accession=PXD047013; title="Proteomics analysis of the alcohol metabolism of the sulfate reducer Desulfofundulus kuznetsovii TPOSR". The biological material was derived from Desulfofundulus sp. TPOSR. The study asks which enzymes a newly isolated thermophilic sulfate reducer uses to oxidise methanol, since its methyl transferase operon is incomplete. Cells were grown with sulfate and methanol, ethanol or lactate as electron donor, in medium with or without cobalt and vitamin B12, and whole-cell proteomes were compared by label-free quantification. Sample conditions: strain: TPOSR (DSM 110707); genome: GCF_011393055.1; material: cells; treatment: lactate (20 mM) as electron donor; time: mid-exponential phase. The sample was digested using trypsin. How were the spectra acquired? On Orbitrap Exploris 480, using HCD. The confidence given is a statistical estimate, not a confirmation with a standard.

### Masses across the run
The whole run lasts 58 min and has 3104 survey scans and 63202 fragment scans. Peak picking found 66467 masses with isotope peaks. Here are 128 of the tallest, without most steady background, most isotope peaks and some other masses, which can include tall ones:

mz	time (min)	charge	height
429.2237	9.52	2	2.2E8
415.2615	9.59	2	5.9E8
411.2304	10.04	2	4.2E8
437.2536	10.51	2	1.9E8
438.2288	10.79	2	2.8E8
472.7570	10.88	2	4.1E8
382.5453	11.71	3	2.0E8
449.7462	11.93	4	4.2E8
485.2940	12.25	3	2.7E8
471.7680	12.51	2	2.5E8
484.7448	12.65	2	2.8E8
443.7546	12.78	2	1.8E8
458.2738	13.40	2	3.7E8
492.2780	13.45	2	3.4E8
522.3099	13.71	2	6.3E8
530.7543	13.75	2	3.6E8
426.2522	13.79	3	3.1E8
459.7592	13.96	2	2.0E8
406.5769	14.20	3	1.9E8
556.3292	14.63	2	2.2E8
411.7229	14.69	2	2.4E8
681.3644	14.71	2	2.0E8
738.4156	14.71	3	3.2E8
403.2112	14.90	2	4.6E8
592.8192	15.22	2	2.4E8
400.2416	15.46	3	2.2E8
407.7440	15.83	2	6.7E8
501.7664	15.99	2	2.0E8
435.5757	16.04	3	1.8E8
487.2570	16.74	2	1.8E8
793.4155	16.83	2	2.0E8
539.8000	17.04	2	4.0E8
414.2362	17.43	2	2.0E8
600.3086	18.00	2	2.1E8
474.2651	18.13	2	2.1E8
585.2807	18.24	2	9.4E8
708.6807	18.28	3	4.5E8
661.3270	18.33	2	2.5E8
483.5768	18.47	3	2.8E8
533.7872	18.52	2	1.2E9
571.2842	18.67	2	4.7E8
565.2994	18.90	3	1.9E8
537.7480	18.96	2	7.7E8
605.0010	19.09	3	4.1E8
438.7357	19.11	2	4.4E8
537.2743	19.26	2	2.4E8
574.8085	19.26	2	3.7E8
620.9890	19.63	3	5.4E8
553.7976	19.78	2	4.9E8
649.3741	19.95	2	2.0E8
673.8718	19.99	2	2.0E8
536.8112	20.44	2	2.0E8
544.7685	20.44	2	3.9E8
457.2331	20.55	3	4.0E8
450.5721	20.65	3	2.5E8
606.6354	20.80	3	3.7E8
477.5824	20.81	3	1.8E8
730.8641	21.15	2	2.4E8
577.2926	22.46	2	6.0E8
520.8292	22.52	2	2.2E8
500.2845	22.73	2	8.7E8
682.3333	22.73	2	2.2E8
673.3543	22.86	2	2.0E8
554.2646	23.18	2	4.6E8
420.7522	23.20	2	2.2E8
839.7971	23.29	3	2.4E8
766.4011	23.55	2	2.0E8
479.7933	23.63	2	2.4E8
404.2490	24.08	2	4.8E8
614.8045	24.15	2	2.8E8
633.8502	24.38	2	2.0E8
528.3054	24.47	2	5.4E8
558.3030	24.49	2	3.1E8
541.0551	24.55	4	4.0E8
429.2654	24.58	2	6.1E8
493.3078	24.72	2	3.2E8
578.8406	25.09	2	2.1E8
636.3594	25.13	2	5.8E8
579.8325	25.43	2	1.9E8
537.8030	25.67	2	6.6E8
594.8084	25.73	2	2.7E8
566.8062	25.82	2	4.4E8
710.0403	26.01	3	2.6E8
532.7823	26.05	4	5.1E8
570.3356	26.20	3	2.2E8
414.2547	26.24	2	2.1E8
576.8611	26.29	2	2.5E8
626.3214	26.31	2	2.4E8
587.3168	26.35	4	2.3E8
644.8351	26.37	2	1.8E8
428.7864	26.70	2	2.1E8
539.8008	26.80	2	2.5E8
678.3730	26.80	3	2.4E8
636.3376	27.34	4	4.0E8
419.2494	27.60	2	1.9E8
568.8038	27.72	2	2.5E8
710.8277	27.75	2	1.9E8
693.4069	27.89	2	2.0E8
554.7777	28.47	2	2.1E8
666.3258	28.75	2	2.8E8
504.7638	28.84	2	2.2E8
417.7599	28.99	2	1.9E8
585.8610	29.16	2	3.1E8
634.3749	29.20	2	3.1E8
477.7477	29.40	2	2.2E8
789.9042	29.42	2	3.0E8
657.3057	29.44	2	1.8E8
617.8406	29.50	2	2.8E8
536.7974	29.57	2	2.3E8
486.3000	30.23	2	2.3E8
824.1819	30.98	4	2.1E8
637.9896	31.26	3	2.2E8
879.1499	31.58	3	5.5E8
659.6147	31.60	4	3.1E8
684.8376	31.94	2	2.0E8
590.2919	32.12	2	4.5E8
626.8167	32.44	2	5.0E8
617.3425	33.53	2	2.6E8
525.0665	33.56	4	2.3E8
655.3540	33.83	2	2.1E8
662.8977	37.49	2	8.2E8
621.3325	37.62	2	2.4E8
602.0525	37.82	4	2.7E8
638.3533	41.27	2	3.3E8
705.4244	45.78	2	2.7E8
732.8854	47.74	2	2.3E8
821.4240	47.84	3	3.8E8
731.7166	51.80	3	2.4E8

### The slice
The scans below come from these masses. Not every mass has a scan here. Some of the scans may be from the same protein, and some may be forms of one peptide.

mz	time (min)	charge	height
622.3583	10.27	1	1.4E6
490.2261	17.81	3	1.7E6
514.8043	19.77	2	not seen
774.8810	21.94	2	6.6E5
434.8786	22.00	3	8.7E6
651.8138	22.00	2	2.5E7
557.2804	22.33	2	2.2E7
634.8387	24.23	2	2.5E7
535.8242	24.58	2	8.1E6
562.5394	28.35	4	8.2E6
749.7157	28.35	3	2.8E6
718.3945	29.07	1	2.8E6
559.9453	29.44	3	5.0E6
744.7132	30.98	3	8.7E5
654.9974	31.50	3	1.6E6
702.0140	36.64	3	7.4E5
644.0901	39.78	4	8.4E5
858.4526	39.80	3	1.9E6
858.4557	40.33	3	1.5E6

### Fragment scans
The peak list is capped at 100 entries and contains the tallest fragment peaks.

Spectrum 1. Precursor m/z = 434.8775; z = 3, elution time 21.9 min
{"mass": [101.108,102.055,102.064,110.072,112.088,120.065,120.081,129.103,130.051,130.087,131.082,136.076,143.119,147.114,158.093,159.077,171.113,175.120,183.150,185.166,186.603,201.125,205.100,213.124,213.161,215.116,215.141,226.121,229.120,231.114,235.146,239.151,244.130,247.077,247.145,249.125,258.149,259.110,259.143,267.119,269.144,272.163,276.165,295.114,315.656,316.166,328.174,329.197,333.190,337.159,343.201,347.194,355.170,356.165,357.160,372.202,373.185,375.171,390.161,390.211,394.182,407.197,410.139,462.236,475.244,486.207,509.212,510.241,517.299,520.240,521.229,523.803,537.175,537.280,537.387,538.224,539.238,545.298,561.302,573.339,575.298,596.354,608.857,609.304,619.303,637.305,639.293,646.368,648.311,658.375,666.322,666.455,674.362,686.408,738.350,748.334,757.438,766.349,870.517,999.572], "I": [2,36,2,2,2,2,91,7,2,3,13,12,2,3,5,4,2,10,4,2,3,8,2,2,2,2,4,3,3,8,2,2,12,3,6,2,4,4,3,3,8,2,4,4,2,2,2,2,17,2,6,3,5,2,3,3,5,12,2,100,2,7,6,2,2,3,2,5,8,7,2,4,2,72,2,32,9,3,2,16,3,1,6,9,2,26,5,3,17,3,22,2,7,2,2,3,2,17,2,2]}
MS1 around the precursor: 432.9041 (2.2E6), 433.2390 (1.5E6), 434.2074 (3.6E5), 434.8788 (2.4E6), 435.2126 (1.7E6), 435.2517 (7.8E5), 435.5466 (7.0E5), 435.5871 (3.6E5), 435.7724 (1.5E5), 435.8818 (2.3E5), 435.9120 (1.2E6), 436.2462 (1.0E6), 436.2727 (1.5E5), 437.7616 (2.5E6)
Matched peaks:
* 175.120 = y1 +R
* 276.165 = y2 +T
* 333.190 = y3 +G
* 390.211 = y4 +G
* 537.280 = y5 +F
* 269.144 = y5++
* 666.322 = y6 +E
* 244.130 = b2 +KD
* 375.171 = b3 +M
* 637.305 = b5 +YV
* 766.349 = b6 +E
* 158.093 = y1-NH3
* 259.143 = y2-NH3
* 316.166 = y3-NH3
* 372.202 = y4-H2O
* 373.185 = y4-NH3
* 186.603 = y4-H2O++
* 648.311 = y6-H2O
* 226.121 = b2-H2O
* 357.160 = b3-H2O
* 748.334 = b6-H2O
* 101.108 = a1
* 738.350 = a6
* 131.082 = int GT-CO
* 159.077 = int GT
* 201.125 = int VE-CO
* 205.100 = int FG
* 229.120 = int VE
* 247.077 = int DM
* 267.119 = int MY-CO
* 295.114 = int MY
* 394.182 = int MYV
* 410.139 = int DMY
* 509.212 = int DMYV
* 102.055 = Imm-E
* 112.088 = Imm-R-NH3
* 120.081 = Imm-F
* 136.076 = Imm-Y
Candidate peptides:
* KDMYVEFGGTR [99%]

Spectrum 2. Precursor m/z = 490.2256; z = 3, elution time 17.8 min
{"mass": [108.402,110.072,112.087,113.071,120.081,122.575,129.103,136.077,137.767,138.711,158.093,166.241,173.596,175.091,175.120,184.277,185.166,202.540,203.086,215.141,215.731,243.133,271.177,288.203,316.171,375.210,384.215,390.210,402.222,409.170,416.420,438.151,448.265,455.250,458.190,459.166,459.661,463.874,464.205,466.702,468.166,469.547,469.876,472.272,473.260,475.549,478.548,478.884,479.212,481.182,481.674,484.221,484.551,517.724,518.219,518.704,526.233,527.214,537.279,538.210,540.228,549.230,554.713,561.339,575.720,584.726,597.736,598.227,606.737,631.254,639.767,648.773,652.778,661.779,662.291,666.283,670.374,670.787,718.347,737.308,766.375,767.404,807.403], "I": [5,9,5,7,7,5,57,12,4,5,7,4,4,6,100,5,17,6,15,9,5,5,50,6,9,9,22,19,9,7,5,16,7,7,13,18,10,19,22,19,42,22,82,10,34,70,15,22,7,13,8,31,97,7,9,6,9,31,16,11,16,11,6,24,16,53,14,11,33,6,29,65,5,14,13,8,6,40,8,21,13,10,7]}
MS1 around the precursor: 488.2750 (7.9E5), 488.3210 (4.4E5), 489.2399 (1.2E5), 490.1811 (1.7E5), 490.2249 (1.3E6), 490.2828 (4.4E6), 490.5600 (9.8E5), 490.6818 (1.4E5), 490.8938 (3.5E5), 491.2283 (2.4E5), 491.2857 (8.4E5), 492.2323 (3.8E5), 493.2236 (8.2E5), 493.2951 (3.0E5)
Compared with scan 1, this peptide measures about 166.04 Da heavier. The peaks in common include scan 1's y1, y4 and y5.
Matched peaks:
* 175.120 = y1 +R
* 390.210 = y4 +GGT
* 537.279 = y5 +F
* 549.230 = y9++
* 606.737 = y10++ +D
* 670.787 = y11++ +K
* 129.103 = b2++ +KK
* 466.702 = b7++
* 540.228 = b8++ +F
* 158.093 = y1-NH3
* 597.736 = y10-H2O++
* 598.227 = y10-NH3++
* 661.779 = y11-H2O++
* 243.133 = b4-H2O++
* 458.190 = b7-NH3++
* 484.221 = p-H2O+++
* 484.551 = p-NH3+++
* 112.087 = Imm-R-NH3
* 120.081 = Imm-F
* 136.077 = Imm-Y
Candidate peptides:
* KKDMYVEFGGTR, carrying a calcium ion in place of two protons (+37.947 Da) at an undetermined site [90%]

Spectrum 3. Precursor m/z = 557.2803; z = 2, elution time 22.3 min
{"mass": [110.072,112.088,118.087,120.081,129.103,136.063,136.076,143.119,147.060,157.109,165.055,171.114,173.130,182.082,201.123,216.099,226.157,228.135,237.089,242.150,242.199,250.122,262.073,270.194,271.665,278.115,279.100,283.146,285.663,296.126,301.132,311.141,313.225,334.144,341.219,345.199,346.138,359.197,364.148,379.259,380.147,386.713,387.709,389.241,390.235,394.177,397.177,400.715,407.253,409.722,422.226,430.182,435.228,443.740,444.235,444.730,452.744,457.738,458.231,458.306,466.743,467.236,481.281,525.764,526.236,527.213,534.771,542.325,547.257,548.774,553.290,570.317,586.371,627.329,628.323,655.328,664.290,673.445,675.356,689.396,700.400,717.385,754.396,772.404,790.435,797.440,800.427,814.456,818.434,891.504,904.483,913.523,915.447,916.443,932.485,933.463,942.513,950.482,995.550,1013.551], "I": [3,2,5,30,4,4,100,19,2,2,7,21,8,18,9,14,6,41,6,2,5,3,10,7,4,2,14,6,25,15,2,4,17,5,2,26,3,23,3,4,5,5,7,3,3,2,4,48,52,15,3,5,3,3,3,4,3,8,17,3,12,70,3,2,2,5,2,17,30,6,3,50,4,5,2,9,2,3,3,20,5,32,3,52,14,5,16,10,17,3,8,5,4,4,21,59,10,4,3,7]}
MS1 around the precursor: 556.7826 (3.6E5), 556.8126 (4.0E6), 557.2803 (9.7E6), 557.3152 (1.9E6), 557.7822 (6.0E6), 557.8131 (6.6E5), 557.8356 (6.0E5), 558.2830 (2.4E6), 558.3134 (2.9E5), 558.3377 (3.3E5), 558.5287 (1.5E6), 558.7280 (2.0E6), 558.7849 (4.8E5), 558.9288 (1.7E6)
Matched peaks:
* 182.082 = y1 +Y
* 296.126 = y2 +N
* 397.177 = y3 +T
* 270.194 = b2 +RI
* 407.253 = b3 +H
* 570.317 = b4 +Y
* 285.663 = b4++
* 717.385 = b5 +F
* 359.197 = b5++
* 818.434 = b6 +T
* 409.722 = b6++
* 932.485 = b7 +N
* 466.743 = b7++
* 278.115 = y2-H2O
* 279.100 = y2-NH3
* 380.147 = y3-NH3
* 526.236 = y4-H2O
* 527.213 = y4-NH3
* 389.241 = b3-H2O
* 553.290 = b4-NH3
* 800.427 = b6-H2O
* 400.715 = b6-H2O++
* 915.447 = b7-NH3
* 457.738 = b7-H2O++
* 458.231 = b7-NH3++
* 242.199 = a2
* 379.259 = a3
* 542.325 = a4
* 689.396 = a5
* 790.435 = a6
* 904.483 = a7
* 216.099 = int TN
* 283.146 = int YF-CO
* 301.132 = int HY
* 311.141 = int YF
* 110.072 = Imm-H
* 112.088 = Imm-R-NH3
* 120.081 = Imm-F
* 136.076 = Imm-Y
* 916.443 = b7-NH3 isotope
Candidate peptides:
* RIHYFTNY [99%]

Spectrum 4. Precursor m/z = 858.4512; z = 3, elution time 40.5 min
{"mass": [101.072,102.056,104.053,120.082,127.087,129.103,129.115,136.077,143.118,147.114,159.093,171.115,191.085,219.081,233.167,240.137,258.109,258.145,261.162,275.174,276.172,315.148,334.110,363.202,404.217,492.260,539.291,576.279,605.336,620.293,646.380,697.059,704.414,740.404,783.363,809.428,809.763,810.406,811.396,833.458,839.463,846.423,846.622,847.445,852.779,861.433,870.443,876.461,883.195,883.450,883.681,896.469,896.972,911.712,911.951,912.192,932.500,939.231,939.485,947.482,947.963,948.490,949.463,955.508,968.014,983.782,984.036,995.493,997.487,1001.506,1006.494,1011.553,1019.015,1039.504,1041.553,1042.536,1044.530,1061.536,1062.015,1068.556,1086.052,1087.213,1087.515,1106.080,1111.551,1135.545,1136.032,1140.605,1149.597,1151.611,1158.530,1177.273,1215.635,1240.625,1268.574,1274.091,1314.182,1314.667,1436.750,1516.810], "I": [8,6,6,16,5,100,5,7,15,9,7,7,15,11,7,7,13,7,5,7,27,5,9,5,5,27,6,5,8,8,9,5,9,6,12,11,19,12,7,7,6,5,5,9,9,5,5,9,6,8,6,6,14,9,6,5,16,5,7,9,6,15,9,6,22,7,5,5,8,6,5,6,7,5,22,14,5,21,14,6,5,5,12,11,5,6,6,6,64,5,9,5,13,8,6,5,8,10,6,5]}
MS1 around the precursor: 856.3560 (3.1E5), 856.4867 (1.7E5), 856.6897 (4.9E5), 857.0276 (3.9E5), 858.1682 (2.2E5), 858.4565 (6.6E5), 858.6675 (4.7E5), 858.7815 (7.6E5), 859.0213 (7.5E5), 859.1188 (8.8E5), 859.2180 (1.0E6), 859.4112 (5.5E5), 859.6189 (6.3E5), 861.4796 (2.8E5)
Matched peaks:
* 147.114 = y1 +K
* 275.174 = y2 +Q
* 404.217 = y3 +E
* 620.293 = y5 +TD
* 783.363 = y6 +Y
* 997.487 = y8 +TI
* 740.404 = y12++
* 847.445 = y14++ +VD
* 896.972 = y15++ +V
* 932.500 = y16++ +A
* 968.014 = y17++ +A
* 1041.553 = y18++ +F
* 1106.080 = y19++ +E
* 1149.597 = y20++ +S
* 809.428 = y21+++ +K
* 276.172 = b2 +FK
* 363.202 = b3 +S
* 839.463 = b15++
* 129.103 = y1-H2O
* 258.145 = y2-NH3
* 1140.605 = y20-H2O++
* 852.779 = p-NH3+++
* 101.072 = Imm-Q
* 102.056 = Imm-E
* 120.082 = Imm-F
* 129.115 = Imm-R
* 136.077 = Imm-Y
* 809.763 = y21+++ isotope
Candidate peptides:
* FKSEFAAVVDRVQVTIYTDEQK [99%]

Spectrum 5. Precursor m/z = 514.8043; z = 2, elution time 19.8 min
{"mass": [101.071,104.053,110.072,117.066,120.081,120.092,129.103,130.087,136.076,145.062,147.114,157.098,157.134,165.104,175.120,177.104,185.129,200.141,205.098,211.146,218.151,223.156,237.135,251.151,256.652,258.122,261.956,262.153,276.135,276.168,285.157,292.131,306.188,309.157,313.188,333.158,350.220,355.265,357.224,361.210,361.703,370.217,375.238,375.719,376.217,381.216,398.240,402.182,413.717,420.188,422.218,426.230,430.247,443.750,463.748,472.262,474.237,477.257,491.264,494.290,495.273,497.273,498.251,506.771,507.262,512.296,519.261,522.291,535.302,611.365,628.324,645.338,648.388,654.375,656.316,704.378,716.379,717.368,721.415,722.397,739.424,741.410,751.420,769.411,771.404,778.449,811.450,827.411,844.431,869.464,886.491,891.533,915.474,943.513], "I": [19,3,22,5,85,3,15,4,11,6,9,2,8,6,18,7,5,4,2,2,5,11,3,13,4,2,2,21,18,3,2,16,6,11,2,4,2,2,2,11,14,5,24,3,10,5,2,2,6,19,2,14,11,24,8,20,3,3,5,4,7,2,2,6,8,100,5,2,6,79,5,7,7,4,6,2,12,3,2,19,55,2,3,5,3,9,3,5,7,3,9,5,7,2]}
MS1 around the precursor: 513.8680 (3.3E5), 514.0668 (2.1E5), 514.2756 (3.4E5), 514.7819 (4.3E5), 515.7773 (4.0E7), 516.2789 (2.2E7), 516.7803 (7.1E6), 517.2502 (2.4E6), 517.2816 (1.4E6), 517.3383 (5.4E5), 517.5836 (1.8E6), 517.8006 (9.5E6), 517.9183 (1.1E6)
Matched peaks:
* 147.114 = y1 +K
* 218.151 = y2 +A
* 381.216 = y3 +Y
* 778.449 = y7
* 891.533 = y8 +L
* 251.151 = b2 +HL
* 422.218 = b4 +GN
* 535.302 = b5 +I
* 648.388 = b6 +L
* 811.450 = b7 +Y
* 129.103 = y1-H2O
* 130.087 = y1-NH3
* 200.141 = y2-H2O
* 223.156 = a2
* 110.072 = Imm-H
* 136.076 = Imm-Y
Candidate peptides:
* HLGNILYAK [90%]
Probably mixed in: SGFQVHLSR [z=2] - b2 145.062, y1 175.120, y2 262.153, b3 292.131, y3 375.238, b4 420.188, y4 512.296, b5 519.261, y5 611.365, b6 656.316, y6 739.424, y7 886.491, y8 943.513

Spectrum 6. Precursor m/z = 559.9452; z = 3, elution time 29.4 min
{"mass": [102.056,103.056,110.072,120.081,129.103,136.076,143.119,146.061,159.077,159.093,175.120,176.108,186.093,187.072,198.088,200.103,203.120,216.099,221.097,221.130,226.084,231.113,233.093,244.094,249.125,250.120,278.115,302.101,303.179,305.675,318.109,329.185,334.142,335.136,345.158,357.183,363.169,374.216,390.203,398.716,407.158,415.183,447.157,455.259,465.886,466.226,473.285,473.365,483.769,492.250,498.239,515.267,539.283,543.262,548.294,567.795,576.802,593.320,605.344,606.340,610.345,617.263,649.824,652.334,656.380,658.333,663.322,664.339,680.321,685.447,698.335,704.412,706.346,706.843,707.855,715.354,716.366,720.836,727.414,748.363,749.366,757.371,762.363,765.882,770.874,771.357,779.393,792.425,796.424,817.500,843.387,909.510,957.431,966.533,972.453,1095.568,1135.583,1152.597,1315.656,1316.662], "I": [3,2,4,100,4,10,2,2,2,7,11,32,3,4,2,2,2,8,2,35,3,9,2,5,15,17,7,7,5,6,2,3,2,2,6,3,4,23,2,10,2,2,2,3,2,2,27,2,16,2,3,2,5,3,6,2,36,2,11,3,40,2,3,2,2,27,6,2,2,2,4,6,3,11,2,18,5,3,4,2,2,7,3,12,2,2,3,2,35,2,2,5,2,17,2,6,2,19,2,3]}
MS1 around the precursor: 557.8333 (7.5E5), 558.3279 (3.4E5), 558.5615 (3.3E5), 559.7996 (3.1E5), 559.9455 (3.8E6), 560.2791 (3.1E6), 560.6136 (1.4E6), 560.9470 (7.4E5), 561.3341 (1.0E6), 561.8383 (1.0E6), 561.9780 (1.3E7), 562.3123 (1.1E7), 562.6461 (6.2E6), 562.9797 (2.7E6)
Matched peaks:
* 175.120 = y1 +R
* 303.179 = y2 +Q
* 374.216 = y3 +A
* 473.285 = y4 +V
* 610.345 = y5 +H
* 305.675 = y5++
* 796.424 = y6 +W
* 398.716 = y6++
* 909.510 = y7 +L
* 455.259 = y7++
* 966.533 = y8 +G
* 483.769 = y8++
* 1095.568 = y9 +E
* 548.294 = y9++
* 1152.597 = y10 +G
* 576.802 = y10++
* 1315.656 = y11 +Y
* 658.333 = y11++
* 715.354 = y12++ +N
* 765.882 = y13++ +T
* 249.125 = b2 +FT
* 363.169 = b3 +N
* 593.320 = y5-NH3
* 779.393 = y6-NH3
* 390.203 = y6-NH3++
* 539.283 = y9-H2O++
* 567.795 = y10-H2O++
* 649.824 = y11-NH3++
* 706.346 = y12-H2O++
* 706.843 = y12-NH3++
* 757.371 = y13-NH3++
* 231.113 = b2-H2O
* 345.158 = b3-H2O
* 221.130 = a2
* 159.077 = int GE-CO
* 187.072 = int GE
* 198.088 = int TN-H2O
* 200.103 = int AQ
* 216.099 = int TN
* 226.084 = int GEG-H2O
* 244.094 = int GEG
* 250.120 = int NY-CO
* 278.115 = int NY
* 335.136 = int NYG
* 407.158 = int YGEG
* 102.056 = Imm-E
* 110.072 = Imm-H
* 120.081 = Imm-F
* 136.076 = Imm-Y
* 159.093 = Imm-W
* 1316.662 = y11 isotope
Candidate peptides:
* FTNYGEGLWHVAQR [99%]

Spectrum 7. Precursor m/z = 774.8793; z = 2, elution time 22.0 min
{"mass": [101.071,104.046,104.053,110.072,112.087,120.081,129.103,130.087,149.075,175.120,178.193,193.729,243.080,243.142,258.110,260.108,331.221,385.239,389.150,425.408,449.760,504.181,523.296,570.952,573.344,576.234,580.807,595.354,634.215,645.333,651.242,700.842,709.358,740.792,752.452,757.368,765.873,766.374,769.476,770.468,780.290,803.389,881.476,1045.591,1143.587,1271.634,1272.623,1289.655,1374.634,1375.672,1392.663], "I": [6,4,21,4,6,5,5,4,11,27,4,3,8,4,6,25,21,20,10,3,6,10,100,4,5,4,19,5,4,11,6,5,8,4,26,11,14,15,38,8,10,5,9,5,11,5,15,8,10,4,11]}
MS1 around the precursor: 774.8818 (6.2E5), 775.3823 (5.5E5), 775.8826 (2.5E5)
Matched peaks:
* 175.120 = y1 +R
* 331.221 = y2 +R
* 573.344 = y4 +LE
* 769.476 = y6 +PV
* 385.239 = y6++
* 449.760 = y7++ +E
* 1045.591 = y8 +F
* 523.296 = y8++
* 580.807 = y9++ +D
* 1289.655 = y10 +E
* 645.333 = y10++
* 709.358 = y11++ +Q
* 260.108 = b2 +MQ
* 389.150 = b3 +E
* 504.181 = b4 +D
* 651.242 = b5 +F
* 780.290 = b6 +E
* 1374.634 = b11
* 752.452 = y6-NH3
* 881.476 = y7-NH3
* 1143.587 = y9-NH3
* 1271.634 = y10-H2O
* 1272.623 = y10-NH3
* 700.842 = y11-NH3++
* 243.080 = b2-NH3
* 634.215 = b5-NH3
* 765.873 = p-H2O++
* 766.374 = p-NH3++
* 258.110 = int QE
* 595.354 = int PVLER
* 101.071 = Imm-Q
* 104.053 = Imm-M
* 112.087 = Imm-R-NH3
* 120.081 = Imm-F
Candidate peptides:
* MQEDFEPVLERR [99%]

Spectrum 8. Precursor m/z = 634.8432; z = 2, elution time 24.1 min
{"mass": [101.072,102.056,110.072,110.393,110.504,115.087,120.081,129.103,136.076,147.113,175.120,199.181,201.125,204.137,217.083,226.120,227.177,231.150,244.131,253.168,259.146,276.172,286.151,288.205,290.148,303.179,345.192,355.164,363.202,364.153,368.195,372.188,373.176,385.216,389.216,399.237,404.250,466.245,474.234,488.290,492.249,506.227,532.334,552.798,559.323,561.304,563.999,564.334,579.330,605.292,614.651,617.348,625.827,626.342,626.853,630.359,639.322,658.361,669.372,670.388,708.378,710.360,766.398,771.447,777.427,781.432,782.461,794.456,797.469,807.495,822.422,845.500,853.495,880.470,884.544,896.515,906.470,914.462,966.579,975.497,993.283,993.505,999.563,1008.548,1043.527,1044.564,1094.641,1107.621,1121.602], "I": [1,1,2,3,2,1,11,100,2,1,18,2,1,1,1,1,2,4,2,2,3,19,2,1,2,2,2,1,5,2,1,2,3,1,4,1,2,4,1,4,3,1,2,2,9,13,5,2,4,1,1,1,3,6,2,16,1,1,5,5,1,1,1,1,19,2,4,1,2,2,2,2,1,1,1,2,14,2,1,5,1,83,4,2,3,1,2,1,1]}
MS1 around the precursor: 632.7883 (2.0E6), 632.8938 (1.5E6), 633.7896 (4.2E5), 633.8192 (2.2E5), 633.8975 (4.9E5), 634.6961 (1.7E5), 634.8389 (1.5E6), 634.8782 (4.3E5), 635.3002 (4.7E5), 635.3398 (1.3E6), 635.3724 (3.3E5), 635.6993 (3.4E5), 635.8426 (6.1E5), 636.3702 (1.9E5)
Matched peaks:
* 175.120 = y1 +R
* 290.148 = y2 +D
* 389.216 = y3 +V
* 488.290 = y4 +V
* 559.323 = y5 +A
* 630.359 = y6 +A
* 777.427 = y7 +F
* 906.470 = y8 +E
* 993.505 = y9 +S
* 1121.602 = y10 +K
* 561.304 = y10++
* 276.172 = b2 +FK
* 363.202 = b3 +S
* 492.249 = b4 +E
* 639.322 = b5 +F
* 710.360 = b6 +A
* 880.470 = b8 +AV
* 372.188 = y3-NH3
* 975.497 = y9-H2O
* 552.798 = y10-NH3++
* 259.146 = b2-NH3
* 345.192 = b3-H2O
* 474.234 = b4-H2O
* 625.827 = p-H2O++
* 217.083 = int SE
* 364.153 = int SEF
* 102.056 = Imm-E
* 120.081 = Imm-F
Candidate peptides:
* FKSEFAAVVDR [90%]
Probably mixed in: VDPERNLLAVKGSVPGPR [z=3] - y7 669.372, y8 797.469, b9 1008.548, b10 1107.621

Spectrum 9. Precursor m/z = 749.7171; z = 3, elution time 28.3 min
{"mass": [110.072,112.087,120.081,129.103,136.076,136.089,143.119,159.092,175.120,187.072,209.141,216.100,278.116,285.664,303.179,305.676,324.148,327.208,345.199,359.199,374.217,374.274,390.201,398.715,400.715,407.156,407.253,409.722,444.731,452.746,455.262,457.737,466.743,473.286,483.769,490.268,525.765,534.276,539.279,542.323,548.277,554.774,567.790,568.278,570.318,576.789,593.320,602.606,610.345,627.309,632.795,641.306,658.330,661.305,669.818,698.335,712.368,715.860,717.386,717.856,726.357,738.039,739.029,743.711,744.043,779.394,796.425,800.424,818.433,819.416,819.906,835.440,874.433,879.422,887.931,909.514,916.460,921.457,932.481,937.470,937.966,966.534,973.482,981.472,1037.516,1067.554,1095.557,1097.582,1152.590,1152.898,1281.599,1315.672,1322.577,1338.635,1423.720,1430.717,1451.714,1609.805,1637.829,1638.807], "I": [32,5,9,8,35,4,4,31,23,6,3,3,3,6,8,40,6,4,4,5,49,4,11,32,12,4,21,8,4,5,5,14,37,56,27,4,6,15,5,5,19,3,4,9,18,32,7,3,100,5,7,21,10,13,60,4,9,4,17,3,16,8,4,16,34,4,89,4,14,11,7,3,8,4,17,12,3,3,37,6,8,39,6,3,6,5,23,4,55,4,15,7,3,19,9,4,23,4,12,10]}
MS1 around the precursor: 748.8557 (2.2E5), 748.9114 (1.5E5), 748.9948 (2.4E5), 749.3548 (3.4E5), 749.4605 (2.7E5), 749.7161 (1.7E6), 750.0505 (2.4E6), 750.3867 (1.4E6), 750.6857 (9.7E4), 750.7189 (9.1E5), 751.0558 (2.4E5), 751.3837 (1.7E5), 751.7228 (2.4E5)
Against scan 6, this peptide measures about 569.32 Da heavier. The peaks in common include that scan's y6++, y7, y7++, y8, y8++, y10, y11 and y11++. Shifted by that mass: scan 6's b2 to 818.433 (b6 here), b3 to 932.481 (b7 here).
Matched peaks:
* 175.120 = y1 +R
* 303.179 = y2 +Q
* 374.217 = y3 +A
* 473.286 = y4 +V
* 610.345 = y5 +H
* 305.676 = y5++
* 796.425 = y6 +W
* 398.715 = y6++
* 909.514 = y7 +L
* 455.262 = y7++
* 966.534 = y8 +G
* 483.769 = y8++
* 1152.590 = y10 +GE
* 1315.672 = y11 +Y
* 658.330 = y11++
* 407.253 = b3 +RIH
* 570.318 = b4 +Y
* 285.664 = b4++
* 717.386 = b5 +F
* 359.199 = b5++
* 818.433 = b6 +T
* 409.722 = b6++
* 932.481 = b7 +N
* 466.743 = b7++
* 1095.557 = b8 +Y
* 548.277 = b8++
* 576.789 = b9++ +G
* 1281.599 = b10 +E
* 641.306 = b10++
* 1338.635 = b11 +G
* 669.818 = b11++
* 1451.714 = b12 +L
* 726.357 = b12++
* 887.931 = b14++ +WH
* 937.470 = b15++ +V
* 593.320 = y5-NH3
* 779.394 = y6-NH3
* 390.201 = y6-NH3++
* 539.279 = y9-H2O++
* 567.790 = y10-H2O++
* 1037.516 = y17-NH3++
* 800.424 = b6-H2O
* 400.715 = b6-H2O++
* 457.737 = b7-H2O++
* 568.278 = b9-NH3++
* 632.795 = b10-NH3++
* 661.305 = b11-NH3++
* 717.856 = b12-NH3++
* 879.422 = b14-NH3++
* 542.323 = a4
* 1067.554 = a8
* 1423.720 = a12
* 743.711 = p-H2O+++
* 744.043 = p-NH3+++
* 187.072 = int GE
* 216.100 = int TN
* 278.116 = int NY
* 324.148 = int WH
* 407.156 = int YGEG
* 110.072 = Imm-H
* 112.087 = Imm-R-NH3
* 120.081 = Imm-F
* 136.076 = Imm-Y
* 159.092 = Imm-W
* 937.966 = b15++ isotope
Candidate peptides:
* RIHYFTNYGEGLWHVAQR [99%]

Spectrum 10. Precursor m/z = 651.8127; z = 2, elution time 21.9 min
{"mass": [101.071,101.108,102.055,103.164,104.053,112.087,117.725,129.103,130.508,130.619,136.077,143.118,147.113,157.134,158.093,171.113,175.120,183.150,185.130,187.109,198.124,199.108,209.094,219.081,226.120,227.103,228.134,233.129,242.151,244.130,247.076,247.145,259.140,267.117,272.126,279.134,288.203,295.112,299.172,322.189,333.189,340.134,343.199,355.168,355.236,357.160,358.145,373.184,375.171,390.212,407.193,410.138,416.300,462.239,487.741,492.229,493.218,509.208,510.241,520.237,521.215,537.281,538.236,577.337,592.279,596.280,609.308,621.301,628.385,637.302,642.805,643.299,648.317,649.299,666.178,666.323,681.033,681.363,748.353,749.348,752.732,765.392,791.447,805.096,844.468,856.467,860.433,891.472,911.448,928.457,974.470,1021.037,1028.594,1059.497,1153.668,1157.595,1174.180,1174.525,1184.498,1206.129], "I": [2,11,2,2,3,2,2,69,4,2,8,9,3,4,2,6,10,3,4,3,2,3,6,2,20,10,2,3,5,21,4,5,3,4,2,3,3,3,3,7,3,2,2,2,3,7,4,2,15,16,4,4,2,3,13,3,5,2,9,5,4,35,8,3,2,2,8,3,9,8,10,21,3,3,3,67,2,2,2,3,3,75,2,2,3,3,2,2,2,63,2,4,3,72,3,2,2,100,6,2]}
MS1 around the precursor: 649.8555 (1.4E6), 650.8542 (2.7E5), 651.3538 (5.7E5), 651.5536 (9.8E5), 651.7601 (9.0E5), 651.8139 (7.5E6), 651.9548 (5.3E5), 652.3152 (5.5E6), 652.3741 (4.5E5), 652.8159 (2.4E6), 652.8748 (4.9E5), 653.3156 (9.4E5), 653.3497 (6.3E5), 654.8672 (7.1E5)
The same neutral mass as scan 1, at another charge and at about the same time. Recurring here: scan 1's b2, b3, b5, y1, y3, y4, y5 and y6.
Matched peaks:
* 175.120 = y1 +R
* 333.189 = y3 +GT
* 390.212 = y4 +G
* 537.281 = y5 +F
* 666.323 = y6 +E
* 765.392 = y7 +V
* 928.457 = y8 +Y
* 1059.497 = y9 +M
* 1174.525 = y10 +D
* 244.130 = b2 +KD
* 375.171 = b3 +M
* 538.236 = b4 +Y
* 637.302 = b5 +V
* 158.093 = y1-NH3
* 259.140 = y2-NH3
* 373.184 = y4-NH3
* 648.317 = y6-H2O
* 649.299 = y6-NH3
* 226.120 = b2-H2O
* 227.103 = b2-NH3
* 357.160 = b3-H2O
* 358.145 = b3-NH3
* 101.108 = a1
* 510.241 = a4
* 609.308 = a5
* 642.805 = p-H2O++
* 643.299 = p-NH3++
* 219.081 = int DM-CO
* 247.076 = int DM
* 267.117 = int MY-CO
* 295.112 = int MY
* 410.138 = int DMY
* 509.208 = int DMYV
* 102.055 = Imm-E
* 104.053 = Imm-M
* 112.087 = Imm-R-NH3
* 136.077 = Imm-Y
Candidate peptides:
* KDMYVEFGGTR [99%]

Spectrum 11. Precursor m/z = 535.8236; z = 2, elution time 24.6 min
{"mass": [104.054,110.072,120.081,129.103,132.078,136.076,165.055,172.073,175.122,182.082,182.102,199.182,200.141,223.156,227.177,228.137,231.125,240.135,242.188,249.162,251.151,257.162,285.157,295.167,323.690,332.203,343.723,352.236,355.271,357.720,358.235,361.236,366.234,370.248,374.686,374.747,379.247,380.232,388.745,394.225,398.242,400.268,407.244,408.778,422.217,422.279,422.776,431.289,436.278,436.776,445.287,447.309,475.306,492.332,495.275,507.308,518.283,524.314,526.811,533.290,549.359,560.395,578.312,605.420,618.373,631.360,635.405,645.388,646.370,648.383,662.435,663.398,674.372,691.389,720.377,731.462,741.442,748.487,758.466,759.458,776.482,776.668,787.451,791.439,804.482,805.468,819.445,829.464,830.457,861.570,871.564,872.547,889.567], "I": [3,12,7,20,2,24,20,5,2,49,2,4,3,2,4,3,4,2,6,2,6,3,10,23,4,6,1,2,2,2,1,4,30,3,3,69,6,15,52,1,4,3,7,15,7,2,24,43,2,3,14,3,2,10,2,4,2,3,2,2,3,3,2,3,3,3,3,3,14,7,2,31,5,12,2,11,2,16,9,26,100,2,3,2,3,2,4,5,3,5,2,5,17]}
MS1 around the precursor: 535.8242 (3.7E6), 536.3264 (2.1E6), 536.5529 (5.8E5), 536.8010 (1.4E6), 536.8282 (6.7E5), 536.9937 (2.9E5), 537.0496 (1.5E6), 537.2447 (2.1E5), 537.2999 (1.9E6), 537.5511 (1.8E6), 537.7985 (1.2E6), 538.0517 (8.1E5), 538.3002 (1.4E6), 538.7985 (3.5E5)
Matched peaks:
* 182.082 = y1 +Y
* 295.167 = y2 +L
* 829.464 = y7
* 242.188 = b2 +LK
* 379.247 = b3 +H
* 492.332 = b4 +L
* 549.359 = b5 +G
* 663.398 = b6 +N
* 332.203 = b6++
* 776.482 = b7 +I
* 388.745 = b7++
* 889.567 = b8 +L
* 445.287 = b8++
* 361.236 = b3-H2O
* 475.306 = b4-NH3
* 645.388 = b6-H2O
* 646.370 = b6-NH3
* 323.690 = b6-NH3++
* 758.466 = b7-H2O
* 759.458 = b7-NH3
* 380.232 = b7-NH3++
* 871.564 = b8-H2O
* 872.547 = b8-NH3
* 436.278 = b8-H2O++
* 436.776 = b8-NH3++
* 635.405 = a6
* 748.487 = a7
* 861.570 = a8
* 172.073 = int GN
* 199.182 = int IL-CO
* 200.141 = int NI-CO
* 223.156 = int HL-CO
* 227.177 = int IL
* 228.137 = int NI
* 251.151 = int HL
* 285.157 = int LGN
* 398.242 = int LGNI
* 422.217 = int HLGN
* 110.072 = Imm-H
* 136.076 = Imm-Y
Candidate peptides:
* LKHLGNILY [99%]

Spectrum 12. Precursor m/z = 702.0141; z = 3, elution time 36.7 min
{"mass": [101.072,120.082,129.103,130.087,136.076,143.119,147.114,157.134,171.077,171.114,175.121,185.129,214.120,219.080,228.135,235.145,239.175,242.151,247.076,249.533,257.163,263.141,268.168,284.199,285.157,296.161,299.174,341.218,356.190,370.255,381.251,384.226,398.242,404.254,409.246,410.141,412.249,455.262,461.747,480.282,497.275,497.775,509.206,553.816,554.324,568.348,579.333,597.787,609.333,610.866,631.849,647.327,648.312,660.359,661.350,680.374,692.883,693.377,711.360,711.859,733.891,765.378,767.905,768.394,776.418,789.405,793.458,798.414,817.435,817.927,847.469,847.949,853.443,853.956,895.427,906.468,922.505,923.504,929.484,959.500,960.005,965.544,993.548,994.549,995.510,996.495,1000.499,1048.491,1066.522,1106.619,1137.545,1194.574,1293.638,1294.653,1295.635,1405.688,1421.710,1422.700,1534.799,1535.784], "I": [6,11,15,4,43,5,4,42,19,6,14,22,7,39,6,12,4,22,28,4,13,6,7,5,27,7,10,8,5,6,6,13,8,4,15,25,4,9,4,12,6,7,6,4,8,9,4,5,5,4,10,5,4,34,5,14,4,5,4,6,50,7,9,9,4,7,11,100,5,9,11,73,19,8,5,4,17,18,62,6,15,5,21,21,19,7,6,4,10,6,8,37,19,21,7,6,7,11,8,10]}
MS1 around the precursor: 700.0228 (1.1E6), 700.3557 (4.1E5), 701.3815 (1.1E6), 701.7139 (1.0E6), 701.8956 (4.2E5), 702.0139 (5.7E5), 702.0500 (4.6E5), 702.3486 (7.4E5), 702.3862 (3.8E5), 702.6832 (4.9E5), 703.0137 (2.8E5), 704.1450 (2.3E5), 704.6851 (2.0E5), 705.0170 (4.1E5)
Matched peaks:
* 175.121 = y1 +R
* 847.469 = y7
* 631.849 = y11++
* 660.359 = y12++ +G
* 733.891 = y13++ +F
* 798.414 = y14++ +E
* 847.949 = y15++ +V
* 929.484 = y16++ +Y
* 247.076 = b2 +DM
* 410.141 = b3 +Y
* 509.206 = b4 +V
* 257.163 = y2-NH3
* 789.405 = y14-H2O++
* 219.080 = a2
* 120.082 = Imm-F
* 136.076 = Imm-Y
Candidate peptides:
* DMYVEFGGTRTPSFELVR [90%]
Probably mixed in: LAGGVAVIQVGAATETEMKEK [z=3] - y1 147.114, b2 185.129, b3 242.151, b4 299.174, b5 398.242, y3 404.254, b7 568.348, y10 1137.545, y11 1194.574, y12 1293.638

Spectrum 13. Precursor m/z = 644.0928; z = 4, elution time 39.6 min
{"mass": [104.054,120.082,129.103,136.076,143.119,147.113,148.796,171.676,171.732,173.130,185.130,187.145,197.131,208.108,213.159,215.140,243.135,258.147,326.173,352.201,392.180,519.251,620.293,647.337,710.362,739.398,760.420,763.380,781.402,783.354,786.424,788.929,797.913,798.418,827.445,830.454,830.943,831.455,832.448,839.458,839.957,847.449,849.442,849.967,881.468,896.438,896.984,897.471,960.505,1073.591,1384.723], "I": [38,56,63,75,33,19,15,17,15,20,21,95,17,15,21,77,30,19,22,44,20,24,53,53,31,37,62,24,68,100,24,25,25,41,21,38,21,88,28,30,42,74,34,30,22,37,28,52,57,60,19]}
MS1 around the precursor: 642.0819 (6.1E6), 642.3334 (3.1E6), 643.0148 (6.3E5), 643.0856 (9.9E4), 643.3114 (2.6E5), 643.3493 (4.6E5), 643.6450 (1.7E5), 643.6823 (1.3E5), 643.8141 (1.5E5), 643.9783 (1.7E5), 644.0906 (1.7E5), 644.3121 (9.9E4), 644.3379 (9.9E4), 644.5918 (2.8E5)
Same neutral mass as scan 4, at another charge. Recurring here: that scan's b15++, y1, y5, y6, y14++ and y15++.
Matched peaks:
* 147.113 = y1 +K
* 519.251 = y4 +DEQ
* 620.293 = y5 +T
* 783.354 = y6 +Y
* 392.180 = y6++
* 896.438 = y7 +I
* 797.913 = y13++
* 847.449 = y14++ +V
* 896.984 = y15++ +V
* 710.362 = b6
* 781.402 = b7 +A
* 739.398 = b13++
* 788.929 = b14++ +V
* 839.458 = b15++ +T
* 129.103 = y1-H2O
* 258.147 = y2-NH3
* 763.380 = b7-H2O
* 830.454 = b15-H2O++
* 830.943 = b15-NH3++
* 120.082 = Imm-F
* 136.076 = Imm-Y
* 798.418 = y13++ isotope
* 839.957 = b15++ isotope
Candidate peptides:
* FKSEFAAVVDRVQVTIYTDEQK [90%]
Probably mixed in: TLLEALEITER [z=2] - b2 215.140, y5 647.337, y6 760.420, y8 960.505, y9 1073.591

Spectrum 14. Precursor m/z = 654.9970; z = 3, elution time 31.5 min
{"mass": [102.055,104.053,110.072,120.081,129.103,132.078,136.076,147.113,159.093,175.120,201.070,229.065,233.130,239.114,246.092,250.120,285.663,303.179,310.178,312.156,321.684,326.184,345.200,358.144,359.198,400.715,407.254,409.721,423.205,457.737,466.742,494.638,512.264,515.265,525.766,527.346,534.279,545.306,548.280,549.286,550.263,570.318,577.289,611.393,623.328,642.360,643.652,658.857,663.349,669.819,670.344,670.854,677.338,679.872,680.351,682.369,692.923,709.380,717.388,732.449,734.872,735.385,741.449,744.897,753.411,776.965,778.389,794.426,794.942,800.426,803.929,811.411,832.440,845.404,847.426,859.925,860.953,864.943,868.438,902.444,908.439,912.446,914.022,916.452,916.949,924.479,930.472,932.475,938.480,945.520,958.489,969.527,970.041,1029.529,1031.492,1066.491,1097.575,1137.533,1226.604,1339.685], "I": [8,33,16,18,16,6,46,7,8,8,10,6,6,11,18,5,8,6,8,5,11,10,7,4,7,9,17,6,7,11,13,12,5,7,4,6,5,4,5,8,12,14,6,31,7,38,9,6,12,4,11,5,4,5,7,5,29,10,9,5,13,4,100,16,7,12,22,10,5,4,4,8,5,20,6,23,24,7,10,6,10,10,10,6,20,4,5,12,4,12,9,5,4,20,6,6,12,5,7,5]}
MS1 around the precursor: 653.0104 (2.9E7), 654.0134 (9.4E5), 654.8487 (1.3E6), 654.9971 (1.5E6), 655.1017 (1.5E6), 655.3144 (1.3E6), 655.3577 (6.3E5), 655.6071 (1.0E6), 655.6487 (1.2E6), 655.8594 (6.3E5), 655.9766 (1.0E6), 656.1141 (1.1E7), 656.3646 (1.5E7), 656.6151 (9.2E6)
Relative to scan 9, this peptide measures about 284.16 Da lighter. Shared peaks include scan 9's b4++, b5, b5++, b6++, b7, b7++, b8++ and b11++. Moved by the same mass: that scan's y5 to 326.184 (y3 here), y6 to 512.264 (y4 here), y8 to 682.369 (y6 here), y10 to 868.438 (y8 here), y11 to 1031.492 (y9 here).
Matched peaks:
* 326.184 = y3 +HVA
* 512.264 = y4 +W
* 682.369 = y6 +GL
* 811.411 = y7 +E
* 868.438 = y8 +G
* 1031.492 = y9 +Y
* 407.254 = b3 +RIH
* 570.318 = b4 +Y
* 285.663 = b4++
* 717.388 = b5 +F
* 359.198 = b5++
* 409.721 = b6++ +T
* 932.475 = b7 +N
* 466.742 = b7++
* 548.280 = b8++ +Y
* 669.819 = b11++ +GEG
* 800.426 = b6-H2O
* 400.715 = b6-H2O++
* 457.737 = b7-H2O++
* 102.055 = Imm-E
* 110.072 = Imm-H
* 120.081 = Imm-F
* 136.076 = Imm-Y
* 159.093 = Imm-W
Candidate peptides:
* RIHYFTNYGEGLWHVA [99%]

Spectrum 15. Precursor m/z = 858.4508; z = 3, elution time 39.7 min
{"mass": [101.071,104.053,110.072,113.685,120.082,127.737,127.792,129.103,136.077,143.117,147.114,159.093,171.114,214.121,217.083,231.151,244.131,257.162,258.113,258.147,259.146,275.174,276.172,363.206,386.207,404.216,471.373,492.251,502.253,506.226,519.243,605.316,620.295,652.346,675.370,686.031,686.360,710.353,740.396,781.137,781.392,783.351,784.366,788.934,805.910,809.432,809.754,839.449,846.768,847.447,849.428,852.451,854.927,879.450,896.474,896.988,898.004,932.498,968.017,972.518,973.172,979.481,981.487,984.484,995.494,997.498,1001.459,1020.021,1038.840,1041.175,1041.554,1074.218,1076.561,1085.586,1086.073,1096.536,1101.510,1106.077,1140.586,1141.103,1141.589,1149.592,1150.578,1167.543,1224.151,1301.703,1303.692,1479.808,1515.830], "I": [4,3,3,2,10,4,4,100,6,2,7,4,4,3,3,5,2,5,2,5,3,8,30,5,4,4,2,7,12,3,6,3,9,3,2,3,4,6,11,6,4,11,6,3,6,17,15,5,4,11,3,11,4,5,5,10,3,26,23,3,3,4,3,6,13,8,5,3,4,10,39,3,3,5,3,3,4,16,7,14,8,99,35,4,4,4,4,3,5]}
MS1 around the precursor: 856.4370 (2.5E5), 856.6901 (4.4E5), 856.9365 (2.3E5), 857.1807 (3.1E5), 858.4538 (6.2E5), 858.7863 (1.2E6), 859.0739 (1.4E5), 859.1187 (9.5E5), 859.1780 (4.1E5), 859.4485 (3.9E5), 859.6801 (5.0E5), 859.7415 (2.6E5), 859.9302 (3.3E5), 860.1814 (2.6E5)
The same precursor as scan 4. Shared peaks include scan 4's y14++, y15++, y16++, y17++, y18++, y19++, y20++ and y21+++.
Matched peaks:
* 147.114 = y1 +K
* 275.174 = y2 +Q
* 404.216 = y3 +E
* 519.243 = y4 +D
* 620.295 = y5 +T
* 783.351 = y6 +Y
* 997.498 = y8 +TI
* 1479.808 = y12
* 740.396 = y12++
* 847.447 = y14++ +VD
* 896.988 = y15++ +V
* 932.498 = y16++ +A
* 968.017 = y17++ +A
* 1041.554 = y18++ +F
* 1106.077 = y19++ +E
* 1149.592 = y20++ +S
* 809.432 = y21+++ +K
* 276.172 = b2 +FK
* 363.206 = b3 +S
* 492.251 = b4 +E
* 710.353 = b6 +FA
* 781.392 = b7 +A
* 675.370 = b12++
* 788.934 = b14++ +QV
* 839.449 = b15++ +T
* 1085.586 = b19++
* 129.103 = y1-H2O
* 257.162 = y2-H2O
* 258.147 = y2-NH3
* 386.207 = y3-H2O
* 979.481 = y8-H2O
* 1140.586 = y20-H2O++
* 259.146 = b2-NH3
* 1076.561 = b10-H2O
* 1141.103 = b20-H2O++
* 1141.589 = b20-NH3++
* 852.451 = p-H2O+++
* 143.117 = int AV-CO
* 171.114 = int AV
* 217.083 = int SE
* 101.071 = Imm-Q
* 120.082 = Imm-F
* 136.077 = Imm-Y
Candidate peptides:
* FKSEFAAVVDRVQVTIYTDEQK [99%]

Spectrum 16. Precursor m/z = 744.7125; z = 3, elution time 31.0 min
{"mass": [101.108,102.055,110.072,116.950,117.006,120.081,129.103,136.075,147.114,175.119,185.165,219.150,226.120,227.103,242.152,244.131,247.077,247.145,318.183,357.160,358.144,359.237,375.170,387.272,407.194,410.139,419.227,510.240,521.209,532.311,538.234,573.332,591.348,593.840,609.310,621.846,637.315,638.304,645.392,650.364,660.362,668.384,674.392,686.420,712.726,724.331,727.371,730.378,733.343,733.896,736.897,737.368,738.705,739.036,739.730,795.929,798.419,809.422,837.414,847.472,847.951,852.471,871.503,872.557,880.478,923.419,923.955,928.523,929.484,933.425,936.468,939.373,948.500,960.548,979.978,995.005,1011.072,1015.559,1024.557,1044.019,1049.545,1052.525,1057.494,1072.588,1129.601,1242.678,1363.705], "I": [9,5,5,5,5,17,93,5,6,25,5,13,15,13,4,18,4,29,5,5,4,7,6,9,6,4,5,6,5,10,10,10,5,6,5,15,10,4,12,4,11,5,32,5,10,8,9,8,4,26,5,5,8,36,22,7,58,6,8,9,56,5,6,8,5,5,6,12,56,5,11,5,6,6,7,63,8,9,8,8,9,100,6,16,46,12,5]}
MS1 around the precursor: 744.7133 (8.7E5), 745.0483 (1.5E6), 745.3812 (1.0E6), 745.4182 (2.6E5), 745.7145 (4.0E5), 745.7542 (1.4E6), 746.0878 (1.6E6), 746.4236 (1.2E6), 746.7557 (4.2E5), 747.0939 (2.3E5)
Against scan 12, the neutral mass is about 128.10 Da heavier. Shared peaks include scan 12's y1, y7, y12++, y13++, y14++, y15++ and y16++. Moved by the same mass: that scan's b2 to 375.170 (b3 here), b3 to 538.234 (b4 here).
Matched peaks:
* 175.119 = y1 +R
* 387.272 = y3 +LV
* 847.472 = y7
* 660.362 = y12++
* 733.896 = y13++ +F
* 798.419 = y14++ +E
* 847.951 = y15++ +V
* 929.484 = y16++ +Y
* 995.005 = y17++ +M
* 1052.525 = y18++ +D
* 244.131 = b2 +KD
* 375.170 = b3 +M
* 538.234 = b4 +Y
* 979.978 = b17++
* 226.120 = b2-H2O
* 227.103 = b2-NH3
* 357.160 = b3-H2O
* 358.144 = b3-NH3
* 521.209 = b4-NH3
* 733.343 = b13-NH3++
* 101.108 = a1
* 510.240 = a4
* 738.705 = p-H2O+++
* 739.036 = p-NH3+++
* 247.077 = int DM
* 410.139 = int DMY
* 102.055 = Imm-E
* 120.081 = Imm-F
* 136.075 = Imm-Y
Candidate peptides:
* KDMYVEFGGTRTPSFELVR [99%]

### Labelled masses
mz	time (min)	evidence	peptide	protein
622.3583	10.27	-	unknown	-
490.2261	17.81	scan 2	KKDMYVEFGGTR, carrying a calcium ion in place of two protons (+37.947 Da) at an undetermined site	CO-methylating acetyl-CoA synthase (A0A1M6DN89)
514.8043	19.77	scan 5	HLGNILYAK	CO-methylating acetyl-CoA synthase (A0A1M6DN89)
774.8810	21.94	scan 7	MQEDFEPVLERR	CO-methylating acetyl-CoA synthase (A0A1M6DN89)
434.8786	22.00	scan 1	KDMYVEFGGTR	CO-methylating acetyl-CoA synthase (A0A1M6DN89)
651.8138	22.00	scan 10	KDMYVEFGGTR	CO-methylating acetyl-CoA synthase (A0A1M6DN89)
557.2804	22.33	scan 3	RIHYFTNY	CO-methylating acetyl-CoA synthase (A0A1M6DN89)
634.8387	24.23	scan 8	FKSEFAAVVDR	CO-methylating acetyl-CoA synthase (A0A1M6DN89)
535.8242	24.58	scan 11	LKHLGNILY	CO-methylating acetyl-CoA synthase (A0A1M6DN89)
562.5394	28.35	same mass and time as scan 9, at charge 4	RIHYFTNYGEGLWHVAQR	CO-methylating acetyl-CoA synthase (A0A1M6DN89)
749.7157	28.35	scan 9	RIHYFTNYGEGLWHVAQR	CO-methylating acetyl-CoA synthase (A0A1M6DN89)
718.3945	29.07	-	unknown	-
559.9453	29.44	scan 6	FTNYGEGLWHVAQR	CO-methylating acetyl-CoA synthase (A0A1M6DN89)
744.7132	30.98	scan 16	KDMYVEFGGTRTPSFELVR	CO-methylating acetyl-CoA synthase (A0A1M6DN89)
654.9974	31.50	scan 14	RIHYFTNYGEGLWHVA	CO-methylating acetyl-CoA synthase (A0A1M6DN89)
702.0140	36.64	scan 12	DMYVEFGGTRTPSFELVR	CO-methylating acetyl-CoA synthase (A0A1M6DN89)
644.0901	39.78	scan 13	FKSEFAAVVDRVQVTIYTDEQK	CO-methylating acetyl-CoA synthase (A0A1M6DN89)
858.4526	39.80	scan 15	FKSEFAAVVDRVQVTIYTDEQK	CO-methylating acetyl-CoA synthase (A0A1M6DN89)
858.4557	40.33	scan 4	FKSEFAAVVDRVQVTIYTDEQK	CO-methylating acetyl-CoA synthase (A0A1M6DN89)

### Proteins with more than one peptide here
- Scans 1, 2, 3, 4, 5, 6, 7, 8, 9, 10, 11, 12, 13, 14, 15 and 16: 13 peptides of CO-methylating acetyl-CoA synthase (SAMN02745219_00980, A0A1M6DN89, Desulfofundulus thermosubterraneus). These scans cover residues 338-357, 398-426 and 444-476 of its 732 residues.